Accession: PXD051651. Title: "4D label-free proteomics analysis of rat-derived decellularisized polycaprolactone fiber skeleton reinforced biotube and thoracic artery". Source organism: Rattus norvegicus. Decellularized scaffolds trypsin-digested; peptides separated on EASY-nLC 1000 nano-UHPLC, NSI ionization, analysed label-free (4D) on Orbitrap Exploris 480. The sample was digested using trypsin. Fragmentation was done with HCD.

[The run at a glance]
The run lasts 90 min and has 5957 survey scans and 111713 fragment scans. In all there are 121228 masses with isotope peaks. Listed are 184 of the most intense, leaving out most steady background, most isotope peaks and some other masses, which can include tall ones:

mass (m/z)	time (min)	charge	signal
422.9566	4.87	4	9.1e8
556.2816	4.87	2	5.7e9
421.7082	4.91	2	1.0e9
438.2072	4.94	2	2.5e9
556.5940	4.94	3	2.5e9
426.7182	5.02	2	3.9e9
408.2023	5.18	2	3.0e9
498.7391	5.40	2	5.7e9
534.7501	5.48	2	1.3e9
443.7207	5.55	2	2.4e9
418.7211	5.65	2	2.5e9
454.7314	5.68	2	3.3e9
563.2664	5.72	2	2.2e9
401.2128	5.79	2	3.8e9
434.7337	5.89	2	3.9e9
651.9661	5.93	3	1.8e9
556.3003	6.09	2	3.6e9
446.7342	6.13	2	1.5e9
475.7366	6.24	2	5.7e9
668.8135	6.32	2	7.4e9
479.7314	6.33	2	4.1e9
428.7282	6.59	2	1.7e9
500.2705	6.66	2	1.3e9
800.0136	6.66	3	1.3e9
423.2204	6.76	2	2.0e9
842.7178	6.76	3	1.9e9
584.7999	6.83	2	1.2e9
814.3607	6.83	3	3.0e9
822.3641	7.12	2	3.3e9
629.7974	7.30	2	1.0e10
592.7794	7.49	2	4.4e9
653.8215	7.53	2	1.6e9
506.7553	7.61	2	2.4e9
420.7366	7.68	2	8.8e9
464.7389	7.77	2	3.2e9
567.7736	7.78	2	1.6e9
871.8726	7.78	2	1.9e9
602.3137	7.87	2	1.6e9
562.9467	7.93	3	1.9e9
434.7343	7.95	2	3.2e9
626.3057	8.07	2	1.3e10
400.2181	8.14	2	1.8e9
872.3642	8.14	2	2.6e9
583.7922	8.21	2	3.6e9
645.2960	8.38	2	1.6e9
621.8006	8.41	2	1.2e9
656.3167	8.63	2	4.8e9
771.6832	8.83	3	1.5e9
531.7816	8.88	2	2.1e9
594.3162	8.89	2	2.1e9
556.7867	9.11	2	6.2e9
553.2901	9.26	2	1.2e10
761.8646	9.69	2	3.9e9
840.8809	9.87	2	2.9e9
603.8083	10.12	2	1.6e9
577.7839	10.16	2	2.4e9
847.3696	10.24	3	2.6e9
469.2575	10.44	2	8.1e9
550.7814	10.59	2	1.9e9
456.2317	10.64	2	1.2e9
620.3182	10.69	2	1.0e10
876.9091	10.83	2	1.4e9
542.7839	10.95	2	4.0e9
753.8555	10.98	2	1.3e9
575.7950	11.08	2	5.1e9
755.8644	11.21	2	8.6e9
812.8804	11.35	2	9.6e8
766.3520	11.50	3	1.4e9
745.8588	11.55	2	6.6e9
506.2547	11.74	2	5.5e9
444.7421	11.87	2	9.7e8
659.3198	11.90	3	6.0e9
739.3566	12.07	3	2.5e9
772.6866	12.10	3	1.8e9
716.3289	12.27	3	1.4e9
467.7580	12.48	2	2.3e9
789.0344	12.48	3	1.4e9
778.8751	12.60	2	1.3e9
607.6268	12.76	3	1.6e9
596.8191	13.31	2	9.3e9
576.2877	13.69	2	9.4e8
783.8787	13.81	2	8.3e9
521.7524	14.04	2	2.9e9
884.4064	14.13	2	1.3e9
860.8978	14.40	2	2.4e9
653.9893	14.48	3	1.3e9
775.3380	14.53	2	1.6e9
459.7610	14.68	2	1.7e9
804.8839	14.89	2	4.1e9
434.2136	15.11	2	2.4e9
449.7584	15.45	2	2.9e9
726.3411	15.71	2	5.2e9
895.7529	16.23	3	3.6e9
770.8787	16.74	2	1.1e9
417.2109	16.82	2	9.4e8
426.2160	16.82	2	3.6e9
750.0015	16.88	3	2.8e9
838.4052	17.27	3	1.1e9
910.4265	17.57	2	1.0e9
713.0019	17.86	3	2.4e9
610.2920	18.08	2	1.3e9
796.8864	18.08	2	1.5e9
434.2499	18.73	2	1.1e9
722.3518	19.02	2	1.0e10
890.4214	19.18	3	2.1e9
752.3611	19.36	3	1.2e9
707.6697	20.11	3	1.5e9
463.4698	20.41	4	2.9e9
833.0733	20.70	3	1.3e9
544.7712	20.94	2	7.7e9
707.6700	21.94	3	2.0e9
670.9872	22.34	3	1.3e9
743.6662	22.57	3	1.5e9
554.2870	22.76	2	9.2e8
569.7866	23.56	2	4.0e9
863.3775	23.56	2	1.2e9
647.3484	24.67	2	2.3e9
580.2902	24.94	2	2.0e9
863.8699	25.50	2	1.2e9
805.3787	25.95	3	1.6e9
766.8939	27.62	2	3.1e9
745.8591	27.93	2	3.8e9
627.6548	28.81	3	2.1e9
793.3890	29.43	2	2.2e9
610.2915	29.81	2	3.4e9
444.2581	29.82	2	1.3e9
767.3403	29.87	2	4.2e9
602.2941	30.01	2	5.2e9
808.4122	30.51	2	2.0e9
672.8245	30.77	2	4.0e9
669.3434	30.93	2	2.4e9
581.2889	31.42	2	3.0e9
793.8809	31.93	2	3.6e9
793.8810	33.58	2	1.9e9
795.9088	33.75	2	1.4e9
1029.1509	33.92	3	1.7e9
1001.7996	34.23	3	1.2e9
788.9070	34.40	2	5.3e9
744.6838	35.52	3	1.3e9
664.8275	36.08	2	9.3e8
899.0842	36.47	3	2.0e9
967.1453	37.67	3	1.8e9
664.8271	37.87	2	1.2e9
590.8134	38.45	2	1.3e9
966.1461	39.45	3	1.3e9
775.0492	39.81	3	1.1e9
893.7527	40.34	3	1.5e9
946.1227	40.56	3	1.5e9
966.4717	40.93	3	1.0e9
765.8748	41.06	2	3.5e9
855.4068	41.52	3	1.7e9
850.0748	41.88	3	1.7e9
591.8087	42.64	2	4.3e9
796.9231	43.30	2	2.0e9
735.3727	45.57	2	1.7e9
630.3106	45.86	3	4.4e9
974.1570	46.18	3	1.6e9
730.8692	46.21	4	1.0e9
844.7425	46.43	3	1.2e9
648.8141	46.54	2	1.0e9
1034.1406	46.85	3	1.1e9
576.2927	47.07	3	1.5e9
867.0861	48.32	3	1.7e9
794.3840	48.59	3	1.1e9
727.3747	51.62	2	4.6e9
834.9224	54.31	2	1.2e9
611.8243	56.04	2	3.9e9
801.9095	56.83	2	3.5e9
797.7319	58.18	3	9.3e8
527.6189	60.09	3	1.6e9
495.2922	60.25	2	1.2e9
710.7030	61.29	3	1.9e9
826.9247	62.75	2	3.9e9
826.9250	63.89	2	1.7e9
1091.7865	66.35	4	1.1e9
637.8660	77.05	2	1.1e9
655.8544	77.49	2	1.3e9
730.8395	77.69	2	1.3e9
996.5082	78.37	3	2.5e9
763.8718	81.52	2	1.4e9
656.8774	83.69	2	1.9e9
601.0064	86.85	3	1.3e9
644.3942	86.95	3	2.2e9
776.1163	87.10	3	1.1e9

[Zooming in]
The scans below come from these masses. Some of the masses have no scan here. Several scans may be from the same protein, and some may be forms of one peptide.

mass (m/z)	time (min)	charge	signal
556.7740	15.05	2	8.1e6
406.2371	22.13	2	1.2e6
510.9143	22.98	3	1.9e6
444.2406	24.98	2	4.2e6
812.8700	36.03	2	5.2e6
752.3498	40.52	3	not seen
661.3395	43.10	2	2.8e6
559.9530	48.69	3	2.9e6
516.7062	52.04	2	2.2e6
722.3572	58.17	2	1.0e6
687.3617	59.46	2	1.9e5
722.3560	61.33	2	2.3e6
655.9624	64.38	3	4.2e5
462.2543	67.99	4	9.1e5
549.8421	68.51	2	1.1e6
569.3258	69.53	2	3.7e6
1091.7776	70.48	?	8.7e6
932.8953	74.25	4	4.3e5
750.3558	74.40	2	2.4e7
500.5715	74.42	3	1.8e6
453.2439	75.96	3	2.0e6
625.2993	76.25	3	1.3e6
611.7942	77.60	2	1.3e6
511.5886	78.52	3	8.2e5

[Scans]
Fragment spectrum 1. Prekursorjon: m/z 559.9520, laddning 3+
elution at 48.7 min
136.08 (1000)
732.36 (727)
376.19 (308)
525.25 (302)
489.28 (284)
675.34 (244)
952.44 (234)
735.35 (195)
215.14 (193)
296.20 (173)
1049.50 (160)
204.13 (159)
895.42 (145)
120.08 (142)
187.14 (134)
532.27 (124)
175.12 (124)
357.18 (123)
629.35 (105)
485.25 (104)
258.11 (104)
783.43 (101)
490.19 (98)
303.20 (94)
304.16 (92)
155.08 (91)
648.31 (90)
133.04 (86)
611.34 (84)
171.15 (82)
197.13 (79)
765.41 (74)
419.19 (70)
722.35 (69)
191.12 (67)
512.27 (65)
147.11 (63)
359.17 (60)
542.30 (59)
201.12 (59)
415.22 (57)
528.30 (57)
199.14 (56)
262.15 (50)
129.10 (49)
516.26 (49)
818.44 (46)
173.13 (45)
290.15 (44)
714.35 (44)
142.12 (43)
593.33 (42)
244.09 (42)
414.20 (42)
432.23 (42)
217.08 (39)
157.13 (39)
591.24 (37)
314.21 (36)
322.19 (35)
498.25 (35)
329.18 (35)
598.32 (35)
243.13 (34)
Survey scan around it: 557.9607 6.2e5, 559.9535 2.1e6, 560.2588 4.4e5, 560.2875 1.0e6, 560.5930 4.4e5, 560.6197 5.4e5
First choice: LTVVDTPGYGDAINSR
Confidence: 0.99
Next best: n/a
Fragment assignments:
175.12,y1
262.15,y2
376.19,y3
489.28,y4
675.34,y6
732.36,y7
895.42,y8
952.44,y9
1049.50,y10
525.25,y10 2+
215.14,b2
314.21,b3
528.30,b5
629.35,b6
783.43,b8
359.17,y3-NH3
714.35,y7-H2O
197.13,b2-H2O
296.20,b3-H2O
611.34,b6-H2O
765.41,b8-H2O
187.14,a2
155.08,internal PG
171.15,internal VV-CO
173.13,internal TV-CO
199.14,internal VV
201.12,internal TV
217.08,internal DT
244.09,internal GDA
357.18,internal GDAI
414.20,internal DAIN
415.22,internal TVVD
419.19,internal TPGY
490.19,internal PGYGD
136.08,imm(Y)

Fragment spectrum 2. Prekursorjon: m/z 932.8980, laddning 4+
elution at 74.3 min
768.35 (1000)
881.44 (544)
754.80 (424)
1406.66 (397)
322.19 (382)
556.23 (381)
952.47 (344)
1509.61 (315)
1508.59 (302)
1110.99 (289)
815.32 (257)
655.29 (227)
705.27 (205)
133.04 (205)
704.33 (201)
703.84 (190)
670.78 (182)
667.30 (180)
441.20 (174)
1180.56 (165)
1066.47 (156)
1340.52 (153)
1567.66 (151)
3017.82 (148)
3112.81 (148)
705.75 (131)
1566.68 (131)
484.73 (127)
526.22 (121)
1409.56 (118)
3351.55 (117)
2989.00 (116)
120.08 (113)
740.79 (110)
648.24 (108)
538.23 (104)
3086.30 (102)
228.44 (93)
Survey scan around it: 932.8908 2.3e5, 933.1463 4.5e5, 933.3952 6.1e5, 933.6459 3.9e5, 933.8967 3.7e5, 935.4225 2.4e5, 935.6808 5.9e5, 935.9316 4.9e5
First choice: GDIC(+57.02)KDDFDNDNVPDIDDVC(+57.02)PENNAITETDFR
Confidence: 0.90
Next best: n/a
Fragment assignments:
322.19,y2
667.30,y5
768.35,y6
881.44,y7
952.47,y8
1180.56,y10
655.29,y11 2+
1406.66,y12
703.84,y12 2+
1566.68,y13
1110.99,y19 2+
648.24,b11 2+
705.27,b12 2+
1508.59,b13
754.80,b13 2+
526.22,internal PENNA
556.23,internal PDIDD
120.08,imm(F)
133.04,imm(C(cam))

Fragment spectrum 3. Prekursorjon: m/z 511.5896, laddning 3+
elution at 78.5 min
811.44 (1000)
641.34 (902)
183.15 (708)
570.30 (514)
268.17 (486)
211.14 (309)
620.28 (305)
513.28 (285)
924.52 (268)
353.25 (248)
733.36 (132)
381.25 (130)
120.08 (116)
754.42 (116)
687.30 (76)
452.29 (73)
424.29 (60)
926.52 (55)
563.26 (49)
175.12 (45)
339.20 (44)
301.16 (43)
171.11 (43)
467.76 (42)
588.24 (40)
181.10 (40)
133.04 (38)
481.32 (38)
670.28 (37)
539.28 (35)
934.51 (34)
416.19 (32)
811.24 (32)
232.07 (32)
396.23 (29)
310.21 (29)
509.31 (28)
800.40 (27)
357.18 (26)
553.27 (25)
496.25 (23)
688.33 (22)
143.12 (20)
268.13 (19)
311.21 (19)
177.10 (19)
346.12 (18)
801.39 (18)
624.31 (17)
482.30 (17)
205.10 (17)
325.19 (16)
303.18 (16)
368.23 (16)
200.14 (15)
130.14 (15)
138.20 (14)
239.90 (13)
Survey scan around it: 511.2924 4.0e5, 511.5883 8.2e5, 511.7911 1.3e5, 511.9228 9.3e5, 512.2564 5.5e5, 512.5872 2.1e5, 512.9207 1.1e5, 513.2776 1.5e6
First choice: no reliable match

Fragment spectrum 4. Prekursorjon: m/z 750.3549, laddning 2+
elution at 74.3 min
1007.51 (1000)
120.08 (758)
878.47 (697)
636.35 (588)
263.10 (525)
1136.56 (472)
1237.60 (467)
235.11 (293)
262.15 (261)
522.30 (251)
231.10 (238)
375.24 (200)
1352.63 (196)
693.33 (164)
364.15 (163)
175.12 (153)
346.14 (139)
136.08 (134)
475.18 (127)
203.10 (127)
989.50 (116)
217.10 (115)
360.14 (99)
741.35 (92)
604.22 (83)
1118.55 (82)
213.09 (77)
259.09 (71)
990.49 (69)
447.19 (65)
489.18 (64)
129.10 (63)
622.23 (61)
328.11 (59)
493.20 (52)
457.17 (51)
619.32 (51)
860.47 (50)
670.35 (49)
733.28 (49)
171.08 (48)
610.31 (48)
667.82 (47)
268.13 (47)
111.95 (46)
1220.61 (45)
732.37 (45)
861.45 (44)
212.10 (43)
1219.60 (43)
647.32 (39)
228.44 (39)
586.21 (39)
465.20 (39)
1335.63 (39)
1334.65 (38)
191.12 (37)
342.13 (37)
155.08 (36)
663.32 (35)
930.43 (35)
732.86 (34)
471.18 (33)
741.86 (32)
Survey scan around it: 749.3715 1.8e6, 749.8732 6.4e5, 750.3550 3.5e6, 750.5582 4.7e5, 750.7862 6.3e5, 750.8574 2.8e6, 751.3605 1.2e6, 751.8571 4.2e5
First choice: FDTEEELNFLSR
Confidence: 0.99
Next best: n/a
Fragment assignments:
175.12,y1
262.15,y2
375.24,y3
522.30,y4
636.35,y5
878.47,y7
1007.51,y8
1136.56,y9
1237.60,y10
1352.63,y11
263.10,b2
364.15,b3
493.20,b4
860.47,y7-H2O
861.45,y7-NH3
989.50,y8-H2O
990.49,y8-NH3
1118.55,y9-H2O
1219.60,y10-H2O
610.31,y10-H2O 2+
346.14,b3-H2O
475.18,b4-H2O
235.11,a2
465.20,a4
741.35,precursor-H2O 2+
203.10,internal TE-CO
213.09,internal TE-H2O
231.10,internal TE
259.09,internal EE
360.14,internal TEE
489.18,internal TEEE
120.08,imm(F)
1220.61,y10-H2O iso1

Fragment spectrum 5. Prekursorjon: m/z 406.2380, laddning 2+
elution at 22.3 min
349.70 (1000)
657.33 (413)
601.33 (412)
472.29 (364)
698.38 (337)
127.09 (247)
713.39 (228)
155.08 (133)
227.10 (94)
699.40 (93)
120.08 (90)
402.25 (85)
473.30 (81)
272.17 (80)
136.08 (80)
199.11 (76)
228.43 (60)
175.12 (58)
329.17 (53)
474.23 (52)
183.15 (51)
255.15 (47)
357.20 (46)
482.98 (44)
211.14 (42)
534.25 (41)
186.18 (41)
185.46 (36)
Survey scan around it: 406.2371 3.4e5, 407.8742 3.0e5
First choice: LPESIPR
Confidence: 0.65
Next best: IPESLPR (0.30)
The sequence fits with Ile and with Leu.
Fragment assignments under the best match:
175.12,y1
272.17,y2
472.29,y4
601.33,y5
698.38,y6
349.70,y6 2+
211.14,b2
255.15,y2-NH3
183.15,a2
199.11,internal PE-CO
227.10,internal PE

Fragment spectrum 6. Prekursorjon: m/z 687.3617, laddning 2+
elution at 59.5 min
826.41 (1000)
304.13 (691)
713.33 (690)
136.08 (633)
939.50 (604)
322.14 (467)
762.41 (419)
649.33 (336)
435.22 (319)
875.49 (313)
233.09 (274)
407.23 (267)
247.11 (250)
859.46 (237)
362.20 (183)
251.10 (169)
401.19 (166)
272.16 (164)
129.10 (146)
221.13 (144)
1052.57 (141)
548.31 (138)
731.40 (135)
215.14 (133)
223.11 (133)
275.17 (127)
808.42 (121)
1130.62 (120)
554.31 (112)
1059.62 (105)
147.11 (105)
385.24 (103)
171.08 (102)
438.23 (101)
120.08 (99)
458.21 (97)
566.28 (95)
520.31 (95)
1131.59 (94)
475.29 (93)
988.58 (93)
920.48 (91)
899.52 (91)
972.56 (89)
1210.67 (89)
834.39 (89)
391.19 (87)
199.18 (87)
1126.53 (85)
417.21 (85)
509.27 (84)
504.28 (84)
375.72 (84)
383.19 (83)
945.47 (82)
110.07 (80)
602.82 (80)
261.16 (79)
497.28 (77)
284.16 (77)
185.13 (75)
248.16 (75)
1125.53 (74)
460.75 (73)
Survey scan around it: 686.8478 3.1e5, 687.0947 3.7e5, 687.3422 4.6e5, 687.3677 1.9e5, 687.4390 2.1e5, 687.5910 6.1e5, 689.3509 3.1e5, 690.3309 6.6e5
First choice: YSALILGM(+15.99)AYGAK
Confidence: 0.99
Next best: n/a
Fragment assignments:
147.11,y1
275.17,y3
438.23,y4
509.27,y5
713.33,y7
826.41,y8
939.50,y9
1052.57,y10
251.10,b2
322.14,b3
435.22,b4
548.31,b5
129.10,y1-H2O
649.33,y7-CH4SO
762.41,y8-CH4SO
875.49,y9-CH4SO
988.58,y10-CH4SO
1059.62,y11-CH4SO
233.09,b2-H2O
304.13,b3-H2O
417.21,b4-H2O
223.11,a2
407.23,a4
520.31,a5
185.13,internal AL
272.16,internal SAL
385.24,internal SALI
136.08,imm(Y)
Further peaks fit a co-eluting peptide: ELGTIQQVISER/2 at m/z 686.87, with y3 391.19, y4 504.28, y6 731.40, y7 859.46, y10 1130.62

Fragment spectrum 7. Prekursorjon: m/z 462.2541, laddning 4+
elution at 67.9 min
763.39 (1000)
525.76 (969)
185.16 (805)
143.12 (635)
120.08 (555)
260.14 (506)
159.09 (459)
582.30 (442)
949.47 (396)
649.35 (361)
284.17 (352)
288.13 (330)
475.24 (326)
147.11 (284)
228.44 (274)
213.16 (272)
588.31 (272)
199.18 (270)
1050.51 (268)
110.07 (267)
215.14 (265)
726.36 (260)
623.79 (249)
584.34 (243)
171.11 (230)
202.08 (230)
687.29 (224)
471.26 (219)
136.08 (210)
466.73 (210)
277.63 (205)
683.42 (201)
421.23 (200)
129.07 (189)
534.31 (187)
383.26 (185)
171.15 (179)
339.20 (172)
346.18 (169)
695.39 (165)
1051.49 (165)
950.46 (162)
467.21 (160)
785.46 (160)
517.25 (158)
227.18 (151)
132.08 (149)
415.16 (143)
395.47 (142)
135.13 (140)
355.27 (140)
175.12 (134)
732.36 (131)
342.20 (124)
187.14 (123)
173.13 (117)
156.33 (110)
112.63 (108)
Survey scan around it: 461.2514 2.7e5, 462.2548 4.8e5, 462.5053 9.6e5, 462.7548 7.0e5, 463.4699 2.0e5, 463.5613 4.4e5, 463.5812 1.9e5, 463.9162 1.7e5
First choice: VLGISNVITWNDIHHK
Confidence: 0.99
Next best: n/a
Fragment assignments:
147.11,y1
284.17,y2
421.23,y3
534.31,y4
649.35,y5
763.39,y6
949.47,y7
475.24,y7 2+
1050.51,y8
525.76,y8 2+
582.30,y9 2+
213.16,b2
383.26,b4
584.34,b6
683.42,b7
466.73,y7-NH3 2+
517.25,y8-NH3 2+
185.16,a2
355.27,a4
143.12,internal LG-CO
171.11,internal LG
187.14,internal IT-CO
202.08,internal SN
215.14,internal IT
260.14,internal TW-CO
288.13,internal TW
110.07,imm(H)
159.09,imm(W)

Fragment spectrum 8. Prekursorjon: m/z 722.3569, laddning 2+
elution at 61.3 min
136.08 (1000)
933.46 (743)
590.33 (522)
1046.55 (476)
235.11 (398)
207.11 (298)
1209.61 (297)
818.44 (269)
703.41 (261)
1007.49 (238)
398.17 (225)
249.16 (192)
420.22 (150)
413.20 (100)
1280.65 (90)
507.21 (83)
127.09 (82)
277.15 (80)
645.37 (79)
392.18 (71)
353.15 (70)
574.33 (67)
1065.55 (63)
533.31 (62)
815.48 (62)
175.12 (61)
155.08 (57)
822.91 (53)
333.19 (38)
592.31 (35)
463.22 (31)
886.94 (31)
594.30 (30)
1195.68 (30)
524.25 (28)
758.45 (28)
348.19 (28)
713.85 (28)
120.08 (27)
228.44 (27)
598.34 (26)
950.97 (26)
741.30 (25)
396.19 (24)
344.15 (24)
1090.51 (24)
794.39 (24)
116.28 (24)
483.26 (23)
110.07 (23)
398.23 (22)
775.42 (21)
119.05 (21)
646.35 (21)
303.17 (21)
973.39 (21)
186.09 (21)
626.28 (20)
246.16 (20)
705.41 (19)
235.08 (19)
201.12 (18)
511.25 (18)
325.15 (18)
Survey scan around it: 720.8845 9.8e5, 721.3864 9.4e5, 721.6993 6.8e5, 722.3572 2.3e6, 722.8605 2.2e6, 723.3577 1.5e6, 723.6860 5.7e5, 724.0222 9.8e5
First choice: YAYLN(+0.98)DIGISSAR
Confidence: 0.99
Next best: n/a
Fragment assignments:
175.12,y1
246.16,y2
333.19,y3
420.22,y4
533.31,y5
590.33,y6
703.41,y7
818.44,y8
933.46,y9
1046.55,y10
1209.61,y11
1280.65,y12
235.11,b2
398.17,b3
511.25,b4
626.28,b5
741.30,b6
207.11,a2
483.26,a4
201.12,internal IS
249.16,internal YL-CO
277.15,internal YL
344.15,internal LN(+0.98)D
348.19,internal AYL
392.18,internal YLN(+0.98)
463.22,internal AYLN(+0.98)
507.21,internal YLN(+0.98)D
136.08,imm(Y)

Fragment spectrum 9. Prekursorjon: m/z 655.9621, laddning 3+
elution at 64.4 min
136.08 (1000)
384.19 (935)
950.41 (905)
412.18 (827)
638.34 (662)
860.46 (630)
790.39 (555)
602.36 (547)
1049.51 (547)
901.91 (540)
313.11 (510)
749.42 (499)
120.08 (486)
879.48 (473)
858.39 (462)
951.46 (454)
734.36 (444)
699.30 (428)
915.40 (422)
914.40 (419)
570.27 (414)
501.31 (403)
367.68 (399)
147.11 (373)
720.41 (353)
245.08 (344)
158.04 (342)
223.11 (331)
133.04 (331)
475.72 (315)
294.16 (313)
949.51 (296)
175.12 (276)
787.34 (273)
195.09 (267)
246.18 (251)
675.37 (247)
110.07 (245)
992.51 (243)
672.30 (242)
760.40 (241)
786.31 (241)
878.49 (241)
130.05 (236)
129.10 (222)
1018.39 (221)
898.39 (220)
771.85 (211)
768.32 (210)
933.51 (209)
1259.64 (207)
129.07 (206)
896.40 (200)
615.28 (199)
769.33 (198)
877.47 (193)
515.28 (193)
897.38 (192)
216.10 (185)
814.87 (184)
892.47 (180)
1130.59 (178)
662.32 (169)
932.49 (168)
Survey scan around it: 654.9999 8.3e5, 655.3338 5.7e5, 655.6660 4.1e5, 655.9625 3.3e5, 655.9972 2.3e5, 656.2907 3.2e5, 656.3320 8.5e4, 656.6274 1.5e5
First choice: unidentified
Some peaks fit a peptide that may have been co-isolated: GHVFEESQVAGTPMFVVK/3 at m/z 654.66, with y1 147.11, b2 195.09, y2 246.18, b3 294.16, b5 570.27, b6 699.30, y6 720.41, y8 878.49, b8 914.40

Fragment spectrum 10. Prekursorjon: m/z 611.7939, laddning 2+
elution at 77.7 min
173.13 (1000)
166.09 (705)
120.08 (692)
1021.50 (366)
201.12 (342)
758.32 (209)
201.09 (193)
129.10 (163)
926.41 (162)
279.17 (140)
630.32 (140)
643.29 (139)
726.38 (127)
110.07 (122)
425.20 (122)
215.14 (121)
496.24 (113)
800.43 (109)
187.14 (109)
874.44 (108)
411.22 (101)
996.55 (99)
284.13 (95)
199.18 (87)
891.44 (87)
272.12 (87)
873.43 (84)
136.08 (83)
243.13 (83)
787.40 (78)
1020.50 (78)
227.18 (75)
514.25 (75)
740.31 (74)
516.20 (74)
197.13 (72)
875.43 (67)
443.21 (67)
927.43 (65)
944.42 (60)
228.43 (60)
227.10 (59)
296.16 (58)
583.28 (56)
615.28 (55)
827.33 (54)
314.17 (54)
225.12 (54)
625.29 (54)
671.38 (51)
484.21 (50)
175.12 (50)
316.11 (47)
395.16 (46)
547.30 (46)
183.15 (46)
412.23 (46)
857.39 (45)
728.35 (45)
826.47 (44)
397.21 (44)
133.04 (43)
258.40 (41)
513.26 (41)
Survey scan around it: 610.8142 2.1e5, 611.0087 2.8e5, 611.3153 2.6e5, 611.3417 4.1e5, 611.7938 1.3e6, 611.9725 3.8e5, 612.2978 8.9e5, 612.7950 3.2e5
First choice: ELAEAEDVSIF
Confidence: 0.99
Next best: n/a
Fragment assignments:
166.09,y1
279.17,y2
243.13,b2
314.17,b3
443.21,b4
514.25,b5
643.29,b6
758.32,b7
857.39,b8
944.42,b9
225.12,b2-H2O
296.16,b3-H2O
425.20,b4-H2O
496.24,b5-H2O
625.29,b6-H2O
740.31,b7-H2O
926.41,b9-H2O
215.14,a2
272.12,internal AEA
316.11,internal AED
120.08,imm(F)

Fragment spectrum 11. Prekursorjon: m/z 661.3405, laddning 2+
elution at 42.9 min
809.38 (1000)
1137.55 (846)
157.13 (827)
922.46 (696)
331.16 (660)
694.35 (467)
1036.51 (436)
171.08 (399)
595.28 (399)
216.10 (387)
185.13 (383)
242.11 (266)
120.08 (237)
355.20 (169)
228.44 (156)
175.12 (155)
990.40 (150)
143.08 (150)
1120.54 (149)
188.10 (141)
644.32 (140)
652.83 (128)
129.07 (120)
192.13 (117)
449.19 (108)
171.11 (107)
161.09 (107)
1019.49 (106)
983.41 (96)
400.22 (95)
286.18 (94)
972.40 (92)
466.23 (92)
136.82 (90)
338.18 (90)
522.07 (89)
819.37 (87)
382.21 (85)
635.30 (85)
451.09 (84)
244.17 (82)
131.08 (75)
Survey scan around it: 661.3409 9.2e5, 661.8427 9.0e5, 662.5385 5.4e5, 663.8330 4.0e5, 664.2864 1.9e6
First choice: AITNLDVEQYR
Confidence: 0.99
Next best: n/a
Fragment assignments:
175.12,y1
338.18,y2
466.23,y3
595.28,y4
694.35,y5
809.38,y6
922.46,y7
1036.51,y8
1137.55,y9
185.13,b2
286.18,b3
400.22,b4
1019.49,y8-NH3
1120.54,y9-NH3
382.21,b4-H2O
157.13,a2
652.83,precursor-NH3 2+
188.10,internal TN-CO
216.10,internal TN

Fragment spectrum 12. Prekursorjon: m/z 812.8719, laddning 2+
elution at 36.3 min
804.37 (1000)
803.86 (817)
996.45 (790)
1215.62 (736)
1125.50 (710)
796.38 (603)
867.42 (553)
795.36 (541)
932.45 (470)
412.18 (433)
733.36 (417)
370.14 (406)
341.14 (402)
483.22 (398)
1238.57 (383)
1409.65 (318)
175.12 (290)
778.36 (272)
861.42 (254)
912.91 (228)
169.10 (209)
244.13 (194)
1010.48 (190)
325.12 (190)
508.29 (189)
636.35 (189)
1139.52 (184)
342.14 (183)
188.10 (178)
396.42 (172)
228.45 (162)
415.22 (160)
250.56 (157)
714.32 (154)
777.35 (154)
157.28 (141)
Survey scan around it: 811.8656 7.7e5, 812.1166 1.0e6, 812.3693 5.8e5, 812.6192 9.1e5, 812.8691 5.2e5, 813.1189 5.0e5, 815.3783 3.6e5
First choice: QSGNLEEAC(+57.02)QSFVR
Confidence: 0.99
Next best: n/a
Fragment assignments:
175.12,y1
508.29,y4
636.35,y5
796.38,y6
867.42,y7
996.45,y8
1125.50,y9
1238.57,y10
1409.65,y12
778.36,y6-H2O
370.14,b4-NH3
483.22,b5-NH3
188.10,a2
803.86,precursor-H2O 2+
804.37,precursor-NH3 2+

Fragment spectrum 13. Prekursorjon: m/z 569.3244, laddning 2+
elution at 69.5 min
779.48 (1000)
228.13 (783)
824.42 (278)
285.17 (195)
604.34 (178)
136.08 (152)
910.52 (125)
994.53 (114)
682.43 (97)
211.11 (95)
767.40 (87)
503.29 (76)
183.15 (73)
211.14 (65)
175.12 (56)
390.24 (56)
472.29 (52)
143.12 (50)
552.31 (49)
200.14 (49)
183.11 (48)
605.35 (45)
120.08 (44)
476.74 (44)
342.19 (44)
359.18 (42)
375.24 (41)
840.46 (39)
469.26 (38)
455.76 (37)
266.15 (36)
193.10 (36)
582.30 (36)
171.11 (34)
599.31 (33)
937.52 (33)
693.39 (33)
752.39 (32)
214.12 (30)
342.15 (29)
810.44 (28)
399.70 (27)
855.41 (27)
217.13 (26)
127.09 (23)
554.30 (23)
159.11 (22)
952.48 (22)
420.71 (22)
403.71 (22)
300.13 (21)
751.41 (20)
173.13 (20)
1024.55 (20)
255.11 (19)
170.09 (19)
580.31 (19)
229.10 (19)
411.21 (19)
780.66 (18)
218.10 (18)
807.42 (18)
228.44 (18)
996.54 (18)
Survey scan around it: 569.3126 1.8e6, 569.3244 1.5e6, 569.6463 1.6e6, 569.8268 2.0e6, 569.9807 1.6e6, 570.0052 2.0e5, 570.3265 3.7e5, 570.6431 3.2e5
First choice: LNMPLPPISR
Confidence: 0.99
Next best: n/a
Fragment assignments:
175.12,y1
375.24,y3
472.29,y4
285.17,y5 2+
682.43,y6
779.48,y7
390.24,y7 2+
910.52,y8
455.76,y8 2+
1024.55,y9
228.13,b2
359.18,b3
552.31,y5-NH3
211.11,b2-NH3
342.15,b3-NH3
200.14,a2
183.15,internal PL-CO
211.14,internal PL

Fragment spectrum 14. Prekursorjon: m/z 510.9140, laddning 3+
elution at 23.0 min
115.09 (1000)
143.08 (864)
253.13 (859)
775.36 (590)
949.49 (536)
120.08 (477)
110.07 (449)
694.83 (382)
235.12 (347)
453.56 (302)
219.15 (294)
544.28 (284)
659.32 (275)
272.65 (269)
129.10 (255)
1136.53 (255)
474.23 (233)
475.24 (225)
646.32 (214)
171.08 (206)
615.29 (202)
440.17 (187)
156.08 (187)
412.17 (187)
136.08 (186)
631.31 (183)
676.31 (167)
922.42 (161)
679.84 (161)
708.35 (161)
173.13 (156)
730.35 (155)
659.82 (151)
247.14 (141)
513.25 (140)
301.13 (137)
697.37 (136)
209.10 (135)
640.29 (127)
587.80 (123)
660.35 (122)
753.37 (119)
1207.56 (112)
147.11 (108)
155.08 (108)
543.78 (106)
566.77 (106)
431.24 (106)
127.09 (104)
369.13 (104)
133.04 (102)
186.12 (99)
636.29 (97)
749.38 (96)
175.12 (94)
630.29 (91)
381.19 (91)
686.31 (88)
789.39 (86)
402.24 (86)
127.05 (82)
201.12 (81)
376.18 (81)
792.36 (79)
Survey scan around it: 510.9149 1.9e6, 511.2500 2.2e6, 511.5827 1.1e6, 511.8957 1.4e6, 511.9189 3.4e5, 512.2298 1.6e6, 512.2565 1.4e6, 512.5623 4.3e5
First choice: AAAC(+57.02)AHPVLC(+57.02)VQPH
Confidence: 0.99
Next best: n/a
Fragment assignments:
156.08,y1
253.13,y2
381.19,y3
640.29,y5
753.37,y6
949.49,y8
543.78,y9 2+
694.83,y12 2+
730.35,y13 2+
143.08,b2
235.12,y2-H2O
686.31,y12-NH3 2+
566.77,b11-H2O 2+
115.09,a2
186.12,a3
369.13,internal C(+57.02)AH
440.17,internal AC(+57.02)AH
697.37,internal PVLC(+57.02)VQ
110.07,imm(H)
133.04,imm(C(cam))

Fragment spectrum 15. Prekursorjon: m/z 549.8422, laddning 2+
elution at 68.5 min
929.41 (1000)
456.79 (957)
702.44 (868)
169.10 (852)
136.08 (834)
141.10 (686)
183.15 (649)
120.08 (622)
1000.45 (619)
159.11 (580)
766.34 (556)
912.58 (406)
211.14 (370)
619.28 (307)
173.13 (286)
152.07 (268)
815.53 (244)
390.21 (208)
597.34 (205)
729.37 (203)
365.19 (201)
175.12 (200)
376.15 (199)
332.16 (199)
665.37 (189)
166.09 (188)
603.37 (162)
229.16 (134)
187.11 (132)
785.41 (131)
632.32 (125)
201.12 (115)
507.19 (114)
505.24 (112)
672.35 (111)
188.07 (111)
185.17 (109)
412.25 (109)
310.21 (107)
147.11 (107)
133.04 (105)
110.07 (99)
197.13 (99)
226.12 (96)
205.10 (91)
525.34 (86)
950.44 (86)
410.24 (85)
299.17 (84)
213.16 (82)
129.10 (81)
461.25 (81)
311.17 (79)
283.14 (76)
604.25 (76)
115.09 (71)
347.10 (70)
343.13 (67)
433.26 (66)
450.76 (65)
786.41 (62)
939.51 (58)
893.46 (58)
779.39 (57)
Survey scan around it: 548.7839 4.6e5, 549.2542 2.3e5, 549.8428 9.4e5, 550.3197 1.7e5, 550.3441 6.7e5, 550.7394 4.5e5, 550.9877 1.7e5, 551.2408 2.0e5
First choice: SVPIVLETIK
Confidence: 0.99
Next best: n/a
Fragment assignments:
147.11,y1
603.37,y5
702.44,y6
815.53,y7
912.58,y8
456.79,y8 2+
187.11,b2
129.10,y1-H2O
169.10,b2-H2O
159.11,a2
310.21,internal VPI

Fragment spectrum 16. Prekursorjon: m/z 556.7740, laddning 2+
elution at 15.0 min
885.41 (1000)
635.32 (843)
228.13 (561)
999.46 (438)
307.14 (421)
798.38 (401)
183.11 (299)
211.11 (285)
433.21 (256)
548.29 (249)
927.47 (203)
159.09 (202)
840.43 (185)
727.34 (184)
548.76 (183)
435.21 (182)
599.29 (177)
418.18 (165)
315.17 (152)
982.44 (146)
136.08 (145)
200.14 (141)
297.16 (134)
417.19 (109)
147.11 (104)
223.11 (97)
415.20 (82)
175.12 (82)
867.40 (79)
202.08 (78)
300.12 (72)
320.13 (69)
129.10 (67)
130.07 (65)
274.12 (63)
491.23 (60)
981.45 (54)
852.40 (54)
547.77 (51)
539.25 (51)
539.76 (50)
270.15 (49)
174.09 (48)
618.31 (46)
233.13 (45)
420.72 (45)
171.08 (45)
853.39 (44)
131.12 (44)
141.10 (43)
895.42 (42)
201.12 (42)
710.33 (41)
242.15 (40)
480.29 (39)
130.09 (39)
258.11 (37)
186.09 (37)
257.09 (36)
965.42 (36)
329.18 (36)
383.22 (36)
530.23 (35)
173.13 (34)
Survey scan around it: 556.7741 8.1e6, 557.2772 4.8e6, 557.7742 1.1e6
First choice: LNSYSLQC(+57.02)K
Confidence: 0.99
Next best: n/a
Fragment assignments:
147.11,y1
307.14,y2
435.21,y3
548.29,y4
635.32,y5
798.38,y6
885.41,y7
999.46,y8
228.13,b2
315.17,b3
129.10,y1-H2O
130.09,y1-NH3
417.19,y3-H2O
418.18,y3-NH3
867.40,y7-H2O
981.45,y8-H2O
491.23,y8-H2O 2+
211.11,b2-NH3
297.16,b3-H2O
200.14,a2
547.77,precursor-H2O 2+
173.13,internal SL-CO
174.09,internal NS-CO
183.11,internal SL-H2O
201.12,internal SL
202.08,internal NS
242.15,internal LQ
329.18,internal SLQ
136.08,imm(Y)

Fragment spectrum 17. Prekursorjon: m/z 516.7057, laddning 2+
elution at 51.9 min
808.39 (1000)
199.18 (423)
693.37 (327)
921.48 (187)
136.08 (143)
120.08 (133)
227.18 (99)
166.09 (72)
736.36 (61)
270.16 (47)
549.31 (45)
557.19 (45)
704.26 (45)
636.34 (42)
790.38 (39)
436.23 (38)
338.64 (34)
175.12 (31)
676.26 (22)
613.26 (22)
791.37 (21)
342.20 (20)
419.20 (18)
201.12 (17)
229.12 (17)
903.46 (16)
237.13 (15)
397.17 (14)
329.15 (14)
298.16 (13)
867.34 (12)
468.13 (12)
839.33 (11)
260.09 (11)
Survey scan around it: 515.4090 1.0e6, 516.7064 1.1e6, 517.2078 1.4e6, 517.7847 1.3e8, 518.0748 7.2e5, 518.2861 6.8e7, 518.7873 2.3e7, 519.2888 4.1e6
First choice: VHC(+57.02)C(+57.02)FYF
Confidence: 0.80
Next best: n/a
Fragment assignments:
166.09,y1
329.15,y2
237.13,b2
397.17,b3
557.19,b4
704.26,b5
867.34,b6
839.33,a6
120.08,imm(F)
136.08,imm(Y)

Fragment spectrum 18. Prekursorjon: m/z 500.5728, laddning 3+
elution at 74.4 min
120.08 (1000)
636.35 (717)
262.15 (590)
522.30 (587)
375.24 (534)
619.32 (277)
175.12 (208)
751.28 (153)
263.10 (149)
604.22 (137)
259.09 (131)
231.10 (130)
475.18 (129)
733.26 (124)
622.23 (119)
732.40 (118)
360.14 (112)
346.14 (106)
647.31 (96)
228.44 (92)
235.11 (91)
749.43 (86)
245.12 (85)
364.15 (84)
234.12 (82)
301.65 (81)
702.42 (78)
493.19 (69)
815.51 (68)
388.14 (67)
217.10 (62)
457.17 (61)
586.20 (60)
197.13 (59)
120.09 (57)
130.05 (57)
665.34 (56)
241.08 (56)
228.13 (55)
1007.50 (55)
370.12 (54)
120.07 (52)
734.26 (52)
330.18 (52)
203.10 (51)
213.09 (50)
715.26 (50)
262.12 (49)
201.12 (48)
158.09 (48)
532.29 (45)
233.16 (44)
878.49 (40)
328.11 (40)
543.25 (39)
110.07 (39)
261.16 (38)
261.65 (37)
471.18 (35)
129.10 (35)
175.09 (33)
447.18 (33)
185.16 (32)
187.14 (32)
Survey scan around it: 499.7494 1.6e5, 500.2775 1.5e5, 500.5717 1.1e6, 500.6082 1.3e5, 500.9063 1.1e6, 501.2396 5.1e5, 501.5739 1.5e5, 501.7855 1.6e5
The same neutral mass as scan 4, at another charge and at about the same time. Recurring here: scan 4's b2, b3, b4, y1, y2, y3, y4 and y5.
First choice: FDTEEELNFLSR
Confidence: 0.99
Next best: n/a
Fragment assignments:
175.12,y1
262.15,y2
375.24,y3
522.30,y4
261.65,y4 2+
636.35,y5
749.43,y6
263.10,b2
364.15,b3
493.19,b4
622.23,b5
751.28,b6
158.09,y1-NH3
245.12,y2-NH3
619.32,y5-NH3
732.40,y6-NH3
346.14,b3-H2O
604.22,b5-H2O
733.26,b6-H2O
235.11,a2
201.12,internal LS
203.10,internal TE-CO
213.09,internal TE-H2O
228.13,internal LN
231.10,internal TE
233.16,internal FL-CO
234.12,internal NF-CO
241.08,internal EE-H2O
259.09,internal EE
261.16,internal FL
262.12,internal NF
360.14,internal TEE
370.12,internal EEE-H2O
388.14,internal EEE
120.08,imm(F)

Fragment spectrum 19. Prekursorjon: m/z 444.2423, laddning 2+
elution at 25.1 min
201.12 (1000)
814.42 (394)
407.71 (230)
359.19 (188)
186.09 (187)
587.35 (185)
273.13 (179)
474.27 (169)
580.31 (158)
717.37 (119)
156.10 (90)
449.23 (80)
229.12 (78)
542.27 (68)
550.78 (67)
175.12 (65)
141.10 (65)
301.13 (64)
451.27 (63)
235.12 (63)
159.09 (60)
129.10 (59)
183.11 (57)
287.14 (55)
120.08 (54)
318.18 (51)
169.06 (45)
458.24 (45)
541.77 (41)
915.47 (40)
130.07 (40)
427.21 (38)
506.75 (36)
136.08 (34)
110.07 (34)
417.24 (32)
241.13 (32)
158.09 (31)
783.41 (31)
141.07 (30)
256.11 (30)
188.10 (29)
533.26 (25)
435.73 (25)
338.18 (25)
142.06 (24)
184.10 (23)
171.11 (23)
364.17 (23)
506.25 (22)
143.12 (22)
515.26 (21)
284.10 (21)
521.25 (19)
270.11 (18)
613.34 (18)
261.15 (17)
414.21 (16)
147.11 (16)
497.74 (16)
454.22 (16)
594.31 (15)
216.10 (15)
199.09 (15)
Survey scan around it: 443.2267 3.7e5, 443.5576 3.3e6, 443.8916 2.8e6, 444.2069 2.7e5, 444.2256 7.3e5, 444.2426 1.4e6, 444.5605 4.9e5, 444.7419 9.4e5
First choice: NWIGVGNK
Confidence: 0.99
Next best: n/a
Fragment assignments:
147.11,y1
261.15,y2
318.18,y3
417.24,y4
474.27,y5
587.35,y6
301.13,b2
414.21,b3
129.10,y1-H2O
284.10,b2-NH3
273.13,a2
435.73,precursor-NH3 2+
159.09,imm(W)
Further peaks fit a co-eluting peptide: DIANTPHELYR/3 at m/z 443.56, with y1 175.12, b2 229.12, y2 338.18, y3 451.27, y4 580.31, y5 717.37, y6 814.42

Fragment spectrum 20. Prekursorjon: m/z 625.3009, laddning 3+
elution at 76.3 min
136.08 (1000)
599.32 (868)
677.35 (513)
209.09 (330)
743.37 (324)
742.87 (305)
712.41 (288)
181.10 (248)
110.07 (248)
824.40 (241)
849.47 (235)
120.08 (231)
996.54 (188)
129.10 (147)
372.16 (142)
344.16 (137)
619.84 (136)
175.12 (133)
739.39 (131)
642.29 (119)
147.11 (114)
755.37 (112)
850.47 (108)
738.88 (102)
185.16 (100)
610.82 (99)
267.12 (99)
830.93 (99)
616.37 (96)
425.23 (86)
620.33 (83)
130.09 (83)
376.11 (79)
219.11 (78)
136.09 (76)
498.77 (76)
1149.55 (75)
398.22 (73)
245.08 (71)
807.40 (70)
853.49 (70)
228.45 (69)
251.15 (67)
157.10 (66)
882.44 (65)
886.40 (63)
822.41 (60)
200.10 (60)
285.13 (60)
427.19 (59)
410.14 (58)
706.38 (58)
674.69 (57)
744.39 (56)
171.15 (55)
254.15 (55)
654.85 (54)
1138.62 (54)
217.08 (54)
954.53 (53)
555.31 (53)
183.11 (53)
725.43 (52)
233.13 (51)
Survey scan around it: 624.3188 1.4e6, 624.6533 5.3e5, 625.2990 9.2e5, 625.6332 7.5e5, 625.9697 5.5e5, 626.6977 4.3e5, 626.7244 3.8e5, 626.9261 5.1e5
First choice: EPYMDEIFHLPQAQR
Confidence: 0.99
Next best: n/a
Fragment assignments:
175.12,y1
599.32,y5
712.41,y6
849.47,y7
425.23,y7 2+
996.54,y8
498.77,y8 2+
555.31,y9 2+
619.84,y10 2+
677.35,y11 2+
742.87,y12 2+
824.40,y13 2+
610.82,y10-H2O 2+
209.09,b2-H2O
372.16,b3-H2O
200.10,internal QA
217.08,internal DE-CO
245.08,internal DE
251.15,internal HL
285.13,internal FH
376.11,internal MDE
398.22,internal IFH
410.14,internal YMD
110.07,imm(H)
120.08,imm(F)
136.08,imm(Y)
743.37,y12 2+ iso1

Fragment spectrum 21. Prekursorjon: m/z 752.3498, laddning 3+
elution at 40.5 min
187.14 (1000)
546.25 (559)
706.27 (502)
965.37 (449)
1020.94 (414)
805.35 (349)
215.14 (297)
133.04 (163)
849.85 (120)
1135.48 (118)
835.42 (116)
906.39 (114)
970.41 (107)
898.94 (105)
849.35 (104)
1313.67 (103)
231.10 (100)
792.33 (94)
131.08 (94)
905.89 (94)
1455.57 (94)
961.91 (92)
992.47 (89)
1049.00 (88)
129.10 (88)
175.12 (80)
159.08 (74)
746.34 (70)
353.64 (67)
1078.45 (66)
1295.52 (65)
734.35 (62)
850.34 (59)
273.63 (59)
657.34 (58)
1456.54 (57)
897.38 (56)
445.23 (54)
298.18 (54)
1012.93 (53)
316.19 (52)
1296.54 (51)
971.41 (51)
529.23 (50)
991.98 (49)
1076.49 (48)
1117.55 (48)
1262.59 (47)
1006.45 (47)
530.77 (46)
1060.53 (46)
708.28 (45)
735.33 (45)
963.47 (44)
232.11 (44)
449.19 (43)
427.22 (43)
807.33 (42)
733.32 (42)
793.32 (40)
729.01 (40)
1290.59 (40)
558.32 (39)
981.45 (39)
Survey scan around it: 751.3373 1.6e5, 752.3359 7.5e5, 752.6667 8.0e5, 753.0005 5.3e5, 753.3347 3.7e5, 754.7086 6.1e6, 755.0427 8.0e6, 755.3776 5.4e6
First choice: ASGGGEC(+57.02)SVHPVGPGAPDTFEVK
Confidence: 0.90
Next best: n/a
Fragment assignments:
835.42,y7
963.47,y9
1060.53,y10
530.77,y10 2+
1117.55,y11
1313.67,y13
657.34,y13 2+
898.94,y17 2+
991.98,y19 2+
1049.00,y21 2+
159.08,b2
129.10,y1-H2O
131.08,a2
746.34,precursor-H2O 3+
133.04,imm(C(cam))
992.47,y19 2+ iso1
Further peaks fit a co-eluting peptide: TLTELNKC(+57.02)C(+57.02)GLC(+57.02)VC(+57.02)PC(+57.02)NR/3 at m/z 752.33, with y1 175.12, b2 215.14, b3 316.19, b4 445.23, y3 449.19, y4 546.25, y5 706.27, y6 805.35, y7 965.37, y9 1135.48, y10 1295.52

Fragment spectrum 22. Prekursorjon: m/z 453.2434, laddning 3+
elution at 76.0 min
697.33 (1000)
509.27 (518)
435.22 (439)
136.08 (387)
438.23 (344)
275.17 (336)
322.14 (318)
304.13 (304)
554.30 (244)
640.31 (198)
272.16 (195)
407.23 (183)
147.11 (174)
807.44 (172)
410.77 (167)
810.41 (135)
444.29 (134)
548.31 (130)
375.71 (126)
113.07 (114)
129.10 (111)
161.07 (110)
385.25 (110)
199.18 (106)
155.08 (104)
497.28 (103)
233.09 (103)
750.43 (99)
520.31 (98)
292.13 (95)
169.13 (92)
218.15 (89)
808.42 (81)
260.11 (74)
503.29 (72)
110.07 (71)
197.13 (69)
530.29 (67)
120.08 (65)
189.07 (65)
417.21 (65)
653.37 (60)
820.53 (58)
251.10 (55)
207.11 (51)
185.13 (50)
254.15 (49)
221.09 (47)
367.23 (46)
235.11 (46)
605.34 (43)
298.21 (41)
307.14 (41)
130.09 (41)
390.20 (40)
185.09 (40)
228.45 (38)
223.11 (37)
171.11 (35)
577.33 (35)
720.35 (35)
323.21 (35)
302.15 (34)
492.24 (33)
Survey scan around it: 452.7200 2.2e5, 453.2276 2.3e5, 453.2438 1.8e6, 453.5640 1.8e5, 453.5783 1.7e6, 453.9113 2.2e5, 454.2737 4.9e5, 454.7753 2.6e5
Relative to scan 6, this peptide measures about 16.00 Da lighter. Recurring here: that scan's b2, b3, b4, b5, y1, y3, y4 and y5. Moved by the same mass: scan 6's y7 to 697.33.
First choice: YSALILGMAYGAK
Confidence: 0.99
Next best: n/a
Fragment assignments:
147.11,y1
218.15,y2
275.17,y3
438.23,y4
509.27,y5
640.31,y6
697.33,y7
251.10,b2
322.14,b3
435.22,b4
548.31,b5
129.10,y1-H2O
130.09,y1-NH3
492.24,y5-NH3
233.09,b2-H2O
304.13,b3-H2O
417.21,b4-H2O
530.29,b5-H2O
223.11,a2
407.23,a4
520.31,a5
161.07,internal GM-CO
171.11,internal LG
185.13,internal AL
189.07,internal GM
207.11,internal AY-CO
221.09,internal YG
235.11,internal AY
254.15,internal SAL-H2O
260.11,internal GMA
272.16,internal SAL
292.13,internal AYG
298.21,internal ALI
302.15,internal LGM
385.25,internal SALI
136.08,imm(Y)

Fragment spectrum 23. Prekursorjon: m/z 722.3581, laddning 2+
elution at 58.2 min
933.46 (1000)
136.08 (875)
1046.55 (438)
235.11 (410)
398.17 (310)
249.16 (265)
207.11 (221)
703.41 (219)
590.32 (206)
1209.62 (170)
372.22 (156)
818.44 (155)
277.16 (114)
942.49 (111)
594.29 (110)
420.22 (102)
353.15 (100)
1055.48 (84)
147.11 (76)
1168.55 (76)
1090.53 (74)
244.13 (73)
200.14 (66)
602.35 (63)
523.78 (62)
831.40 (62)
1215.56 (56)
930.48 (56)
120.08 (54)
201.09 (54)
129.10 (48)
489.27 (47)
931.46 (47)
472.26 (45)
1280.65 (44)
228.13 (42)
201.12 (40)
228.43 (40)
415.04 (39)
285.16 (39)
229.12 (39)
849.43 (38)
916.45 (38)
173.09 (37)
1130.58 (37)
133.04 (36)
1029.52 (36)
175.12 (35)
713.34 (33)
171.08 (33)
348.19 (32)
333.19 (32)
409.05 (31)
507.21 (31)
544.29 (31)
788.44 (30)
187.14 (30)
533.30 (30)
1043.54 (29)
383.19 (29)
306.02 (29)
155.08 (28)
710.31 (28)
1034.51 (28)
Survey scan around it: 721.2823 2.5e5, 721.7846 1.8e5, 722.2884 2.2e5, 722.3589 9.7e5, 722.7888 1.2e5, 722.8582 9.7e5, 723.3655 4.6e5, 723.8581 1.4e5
The same precursor as scan 8, but 3 min earlier. Recurring here: that scan's y5, y6, y7, y8, y9, y10, y11 and y12.
First choice: YAYLN(+0.98)DIGISSAR
Confidence: 0.99
Next best: n/a
Fragment assignments:
175.12,y1
333.19,y3
420.22,y4
533.30,y5
590.32,y6
703.41,y7
818.44,y8
933.46,y9
1046.55,y10
523.78,y10 2+
1209.62,y11
1280.65,y12
235.11,b2
398.17,b3
1029.52,y10-NH3
207.11,a2
201.12,internal IS
229.12,internal LN(+0.98)
249.16,internal YL-CO
277.16,internal YL
348.19,internal AYL
507.21,internal YLN(+0.98)D
136.08,imm(Y)

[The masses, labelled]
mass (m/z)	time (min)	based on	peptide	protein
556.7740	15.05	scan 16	LNSYSLQC(+57.02)K	Clec2d11
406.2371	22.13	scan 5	LPESIPR (I or L uncertain)	Dtx3l
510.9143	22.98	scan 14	AAAC(+57.02)AHPVLC(+57.02)VQPH	Nfic
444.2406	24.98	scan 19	NWIGVGNK	Clec2d11 (or a close relative)
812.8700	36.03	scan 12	QSGNLEEAC(+57.02)QSFVR	Dtx3l
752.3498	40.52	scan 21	ASGGGEC(+57.02)SVHPVGPGAPDTFEVK	Dtx3l
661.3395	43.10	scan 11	AITNLDVEQYR	Gpd2
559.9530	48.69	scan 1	LTVVDTPGYGDAINSR	Septin2
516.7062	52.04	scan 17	VHC(+57.02)C(+57.02)FYF (uncertain)	Septin2, if the peptide is right
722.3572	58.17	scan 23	YAYLN(+0.98)DIGISSAR	Clec2d11
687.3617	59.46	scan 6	YSALILGM(+15.99)AYGAK	Atp5me
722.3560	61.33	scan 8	YAYLN(+0.98)DIGISSAR	Clec2d11
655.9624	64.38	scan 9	no label	-
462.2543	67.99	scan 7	VLGISNVITWNDIHHK	Dtx3l
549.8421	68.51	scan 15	SVPIVLETIK	Dtx3l
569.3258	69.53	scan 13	LNMPLPPISR	Alg10b
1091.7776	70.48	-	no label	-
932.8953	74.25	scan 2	GDIC(+57.02)KDDFDNDNVPDIDDVC(+57.02)PENNAITETDFR	Thbs2
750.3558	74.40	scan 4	FDTEEELNFLSR	Clec2d11
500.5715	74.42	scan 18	FDTEEELNFLSR	Clec2d11
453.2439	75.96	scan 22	YSALILGMAYGAK	Atp5me
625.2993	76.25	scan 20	EPYMDEIFHLPQAQR	Alg10b
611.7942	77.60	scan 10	ELAEAEDVSIF	Atp5me
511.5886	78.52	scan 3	no label	-

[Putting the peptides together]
- Scans 4, 8, 16, 18, 19 and 23: 4 peptides of C-type lectin domain family 2 member D11 (Clec2d11, Q0H8B9). These scans cover residues 83-90, 118-129, 169-181 and 193-201 of its 207 residues. 1 of the peptides could also come from a close relative.
- Scans 5, 7, 12, 15 and 21: 5 peptides of E3 ubiquitin-protein ligase (Dtx3l, D3Z8X6). These scans cover residues 68-74, 87-109, 133-142, 332-345 and 757-772 of its 803 residues.
- Scans 6, 10 and 22: 2 peptides of ATP synthase F(0) complex subunit e, mitochondrial (Atp5me, P29419). These scans cover residues 16-28 and 60-70 of its 71 residues.
- Scans 13 and 20: 2 peptides of Dol-P-Glc:Glc(2)Man(9)GlcNAc(2)-PP-Dol alpha-1,2-glucosyltransferase (Alg10b, O88788). These scans cover residues 33-47 and 428-437 of its 474 residues.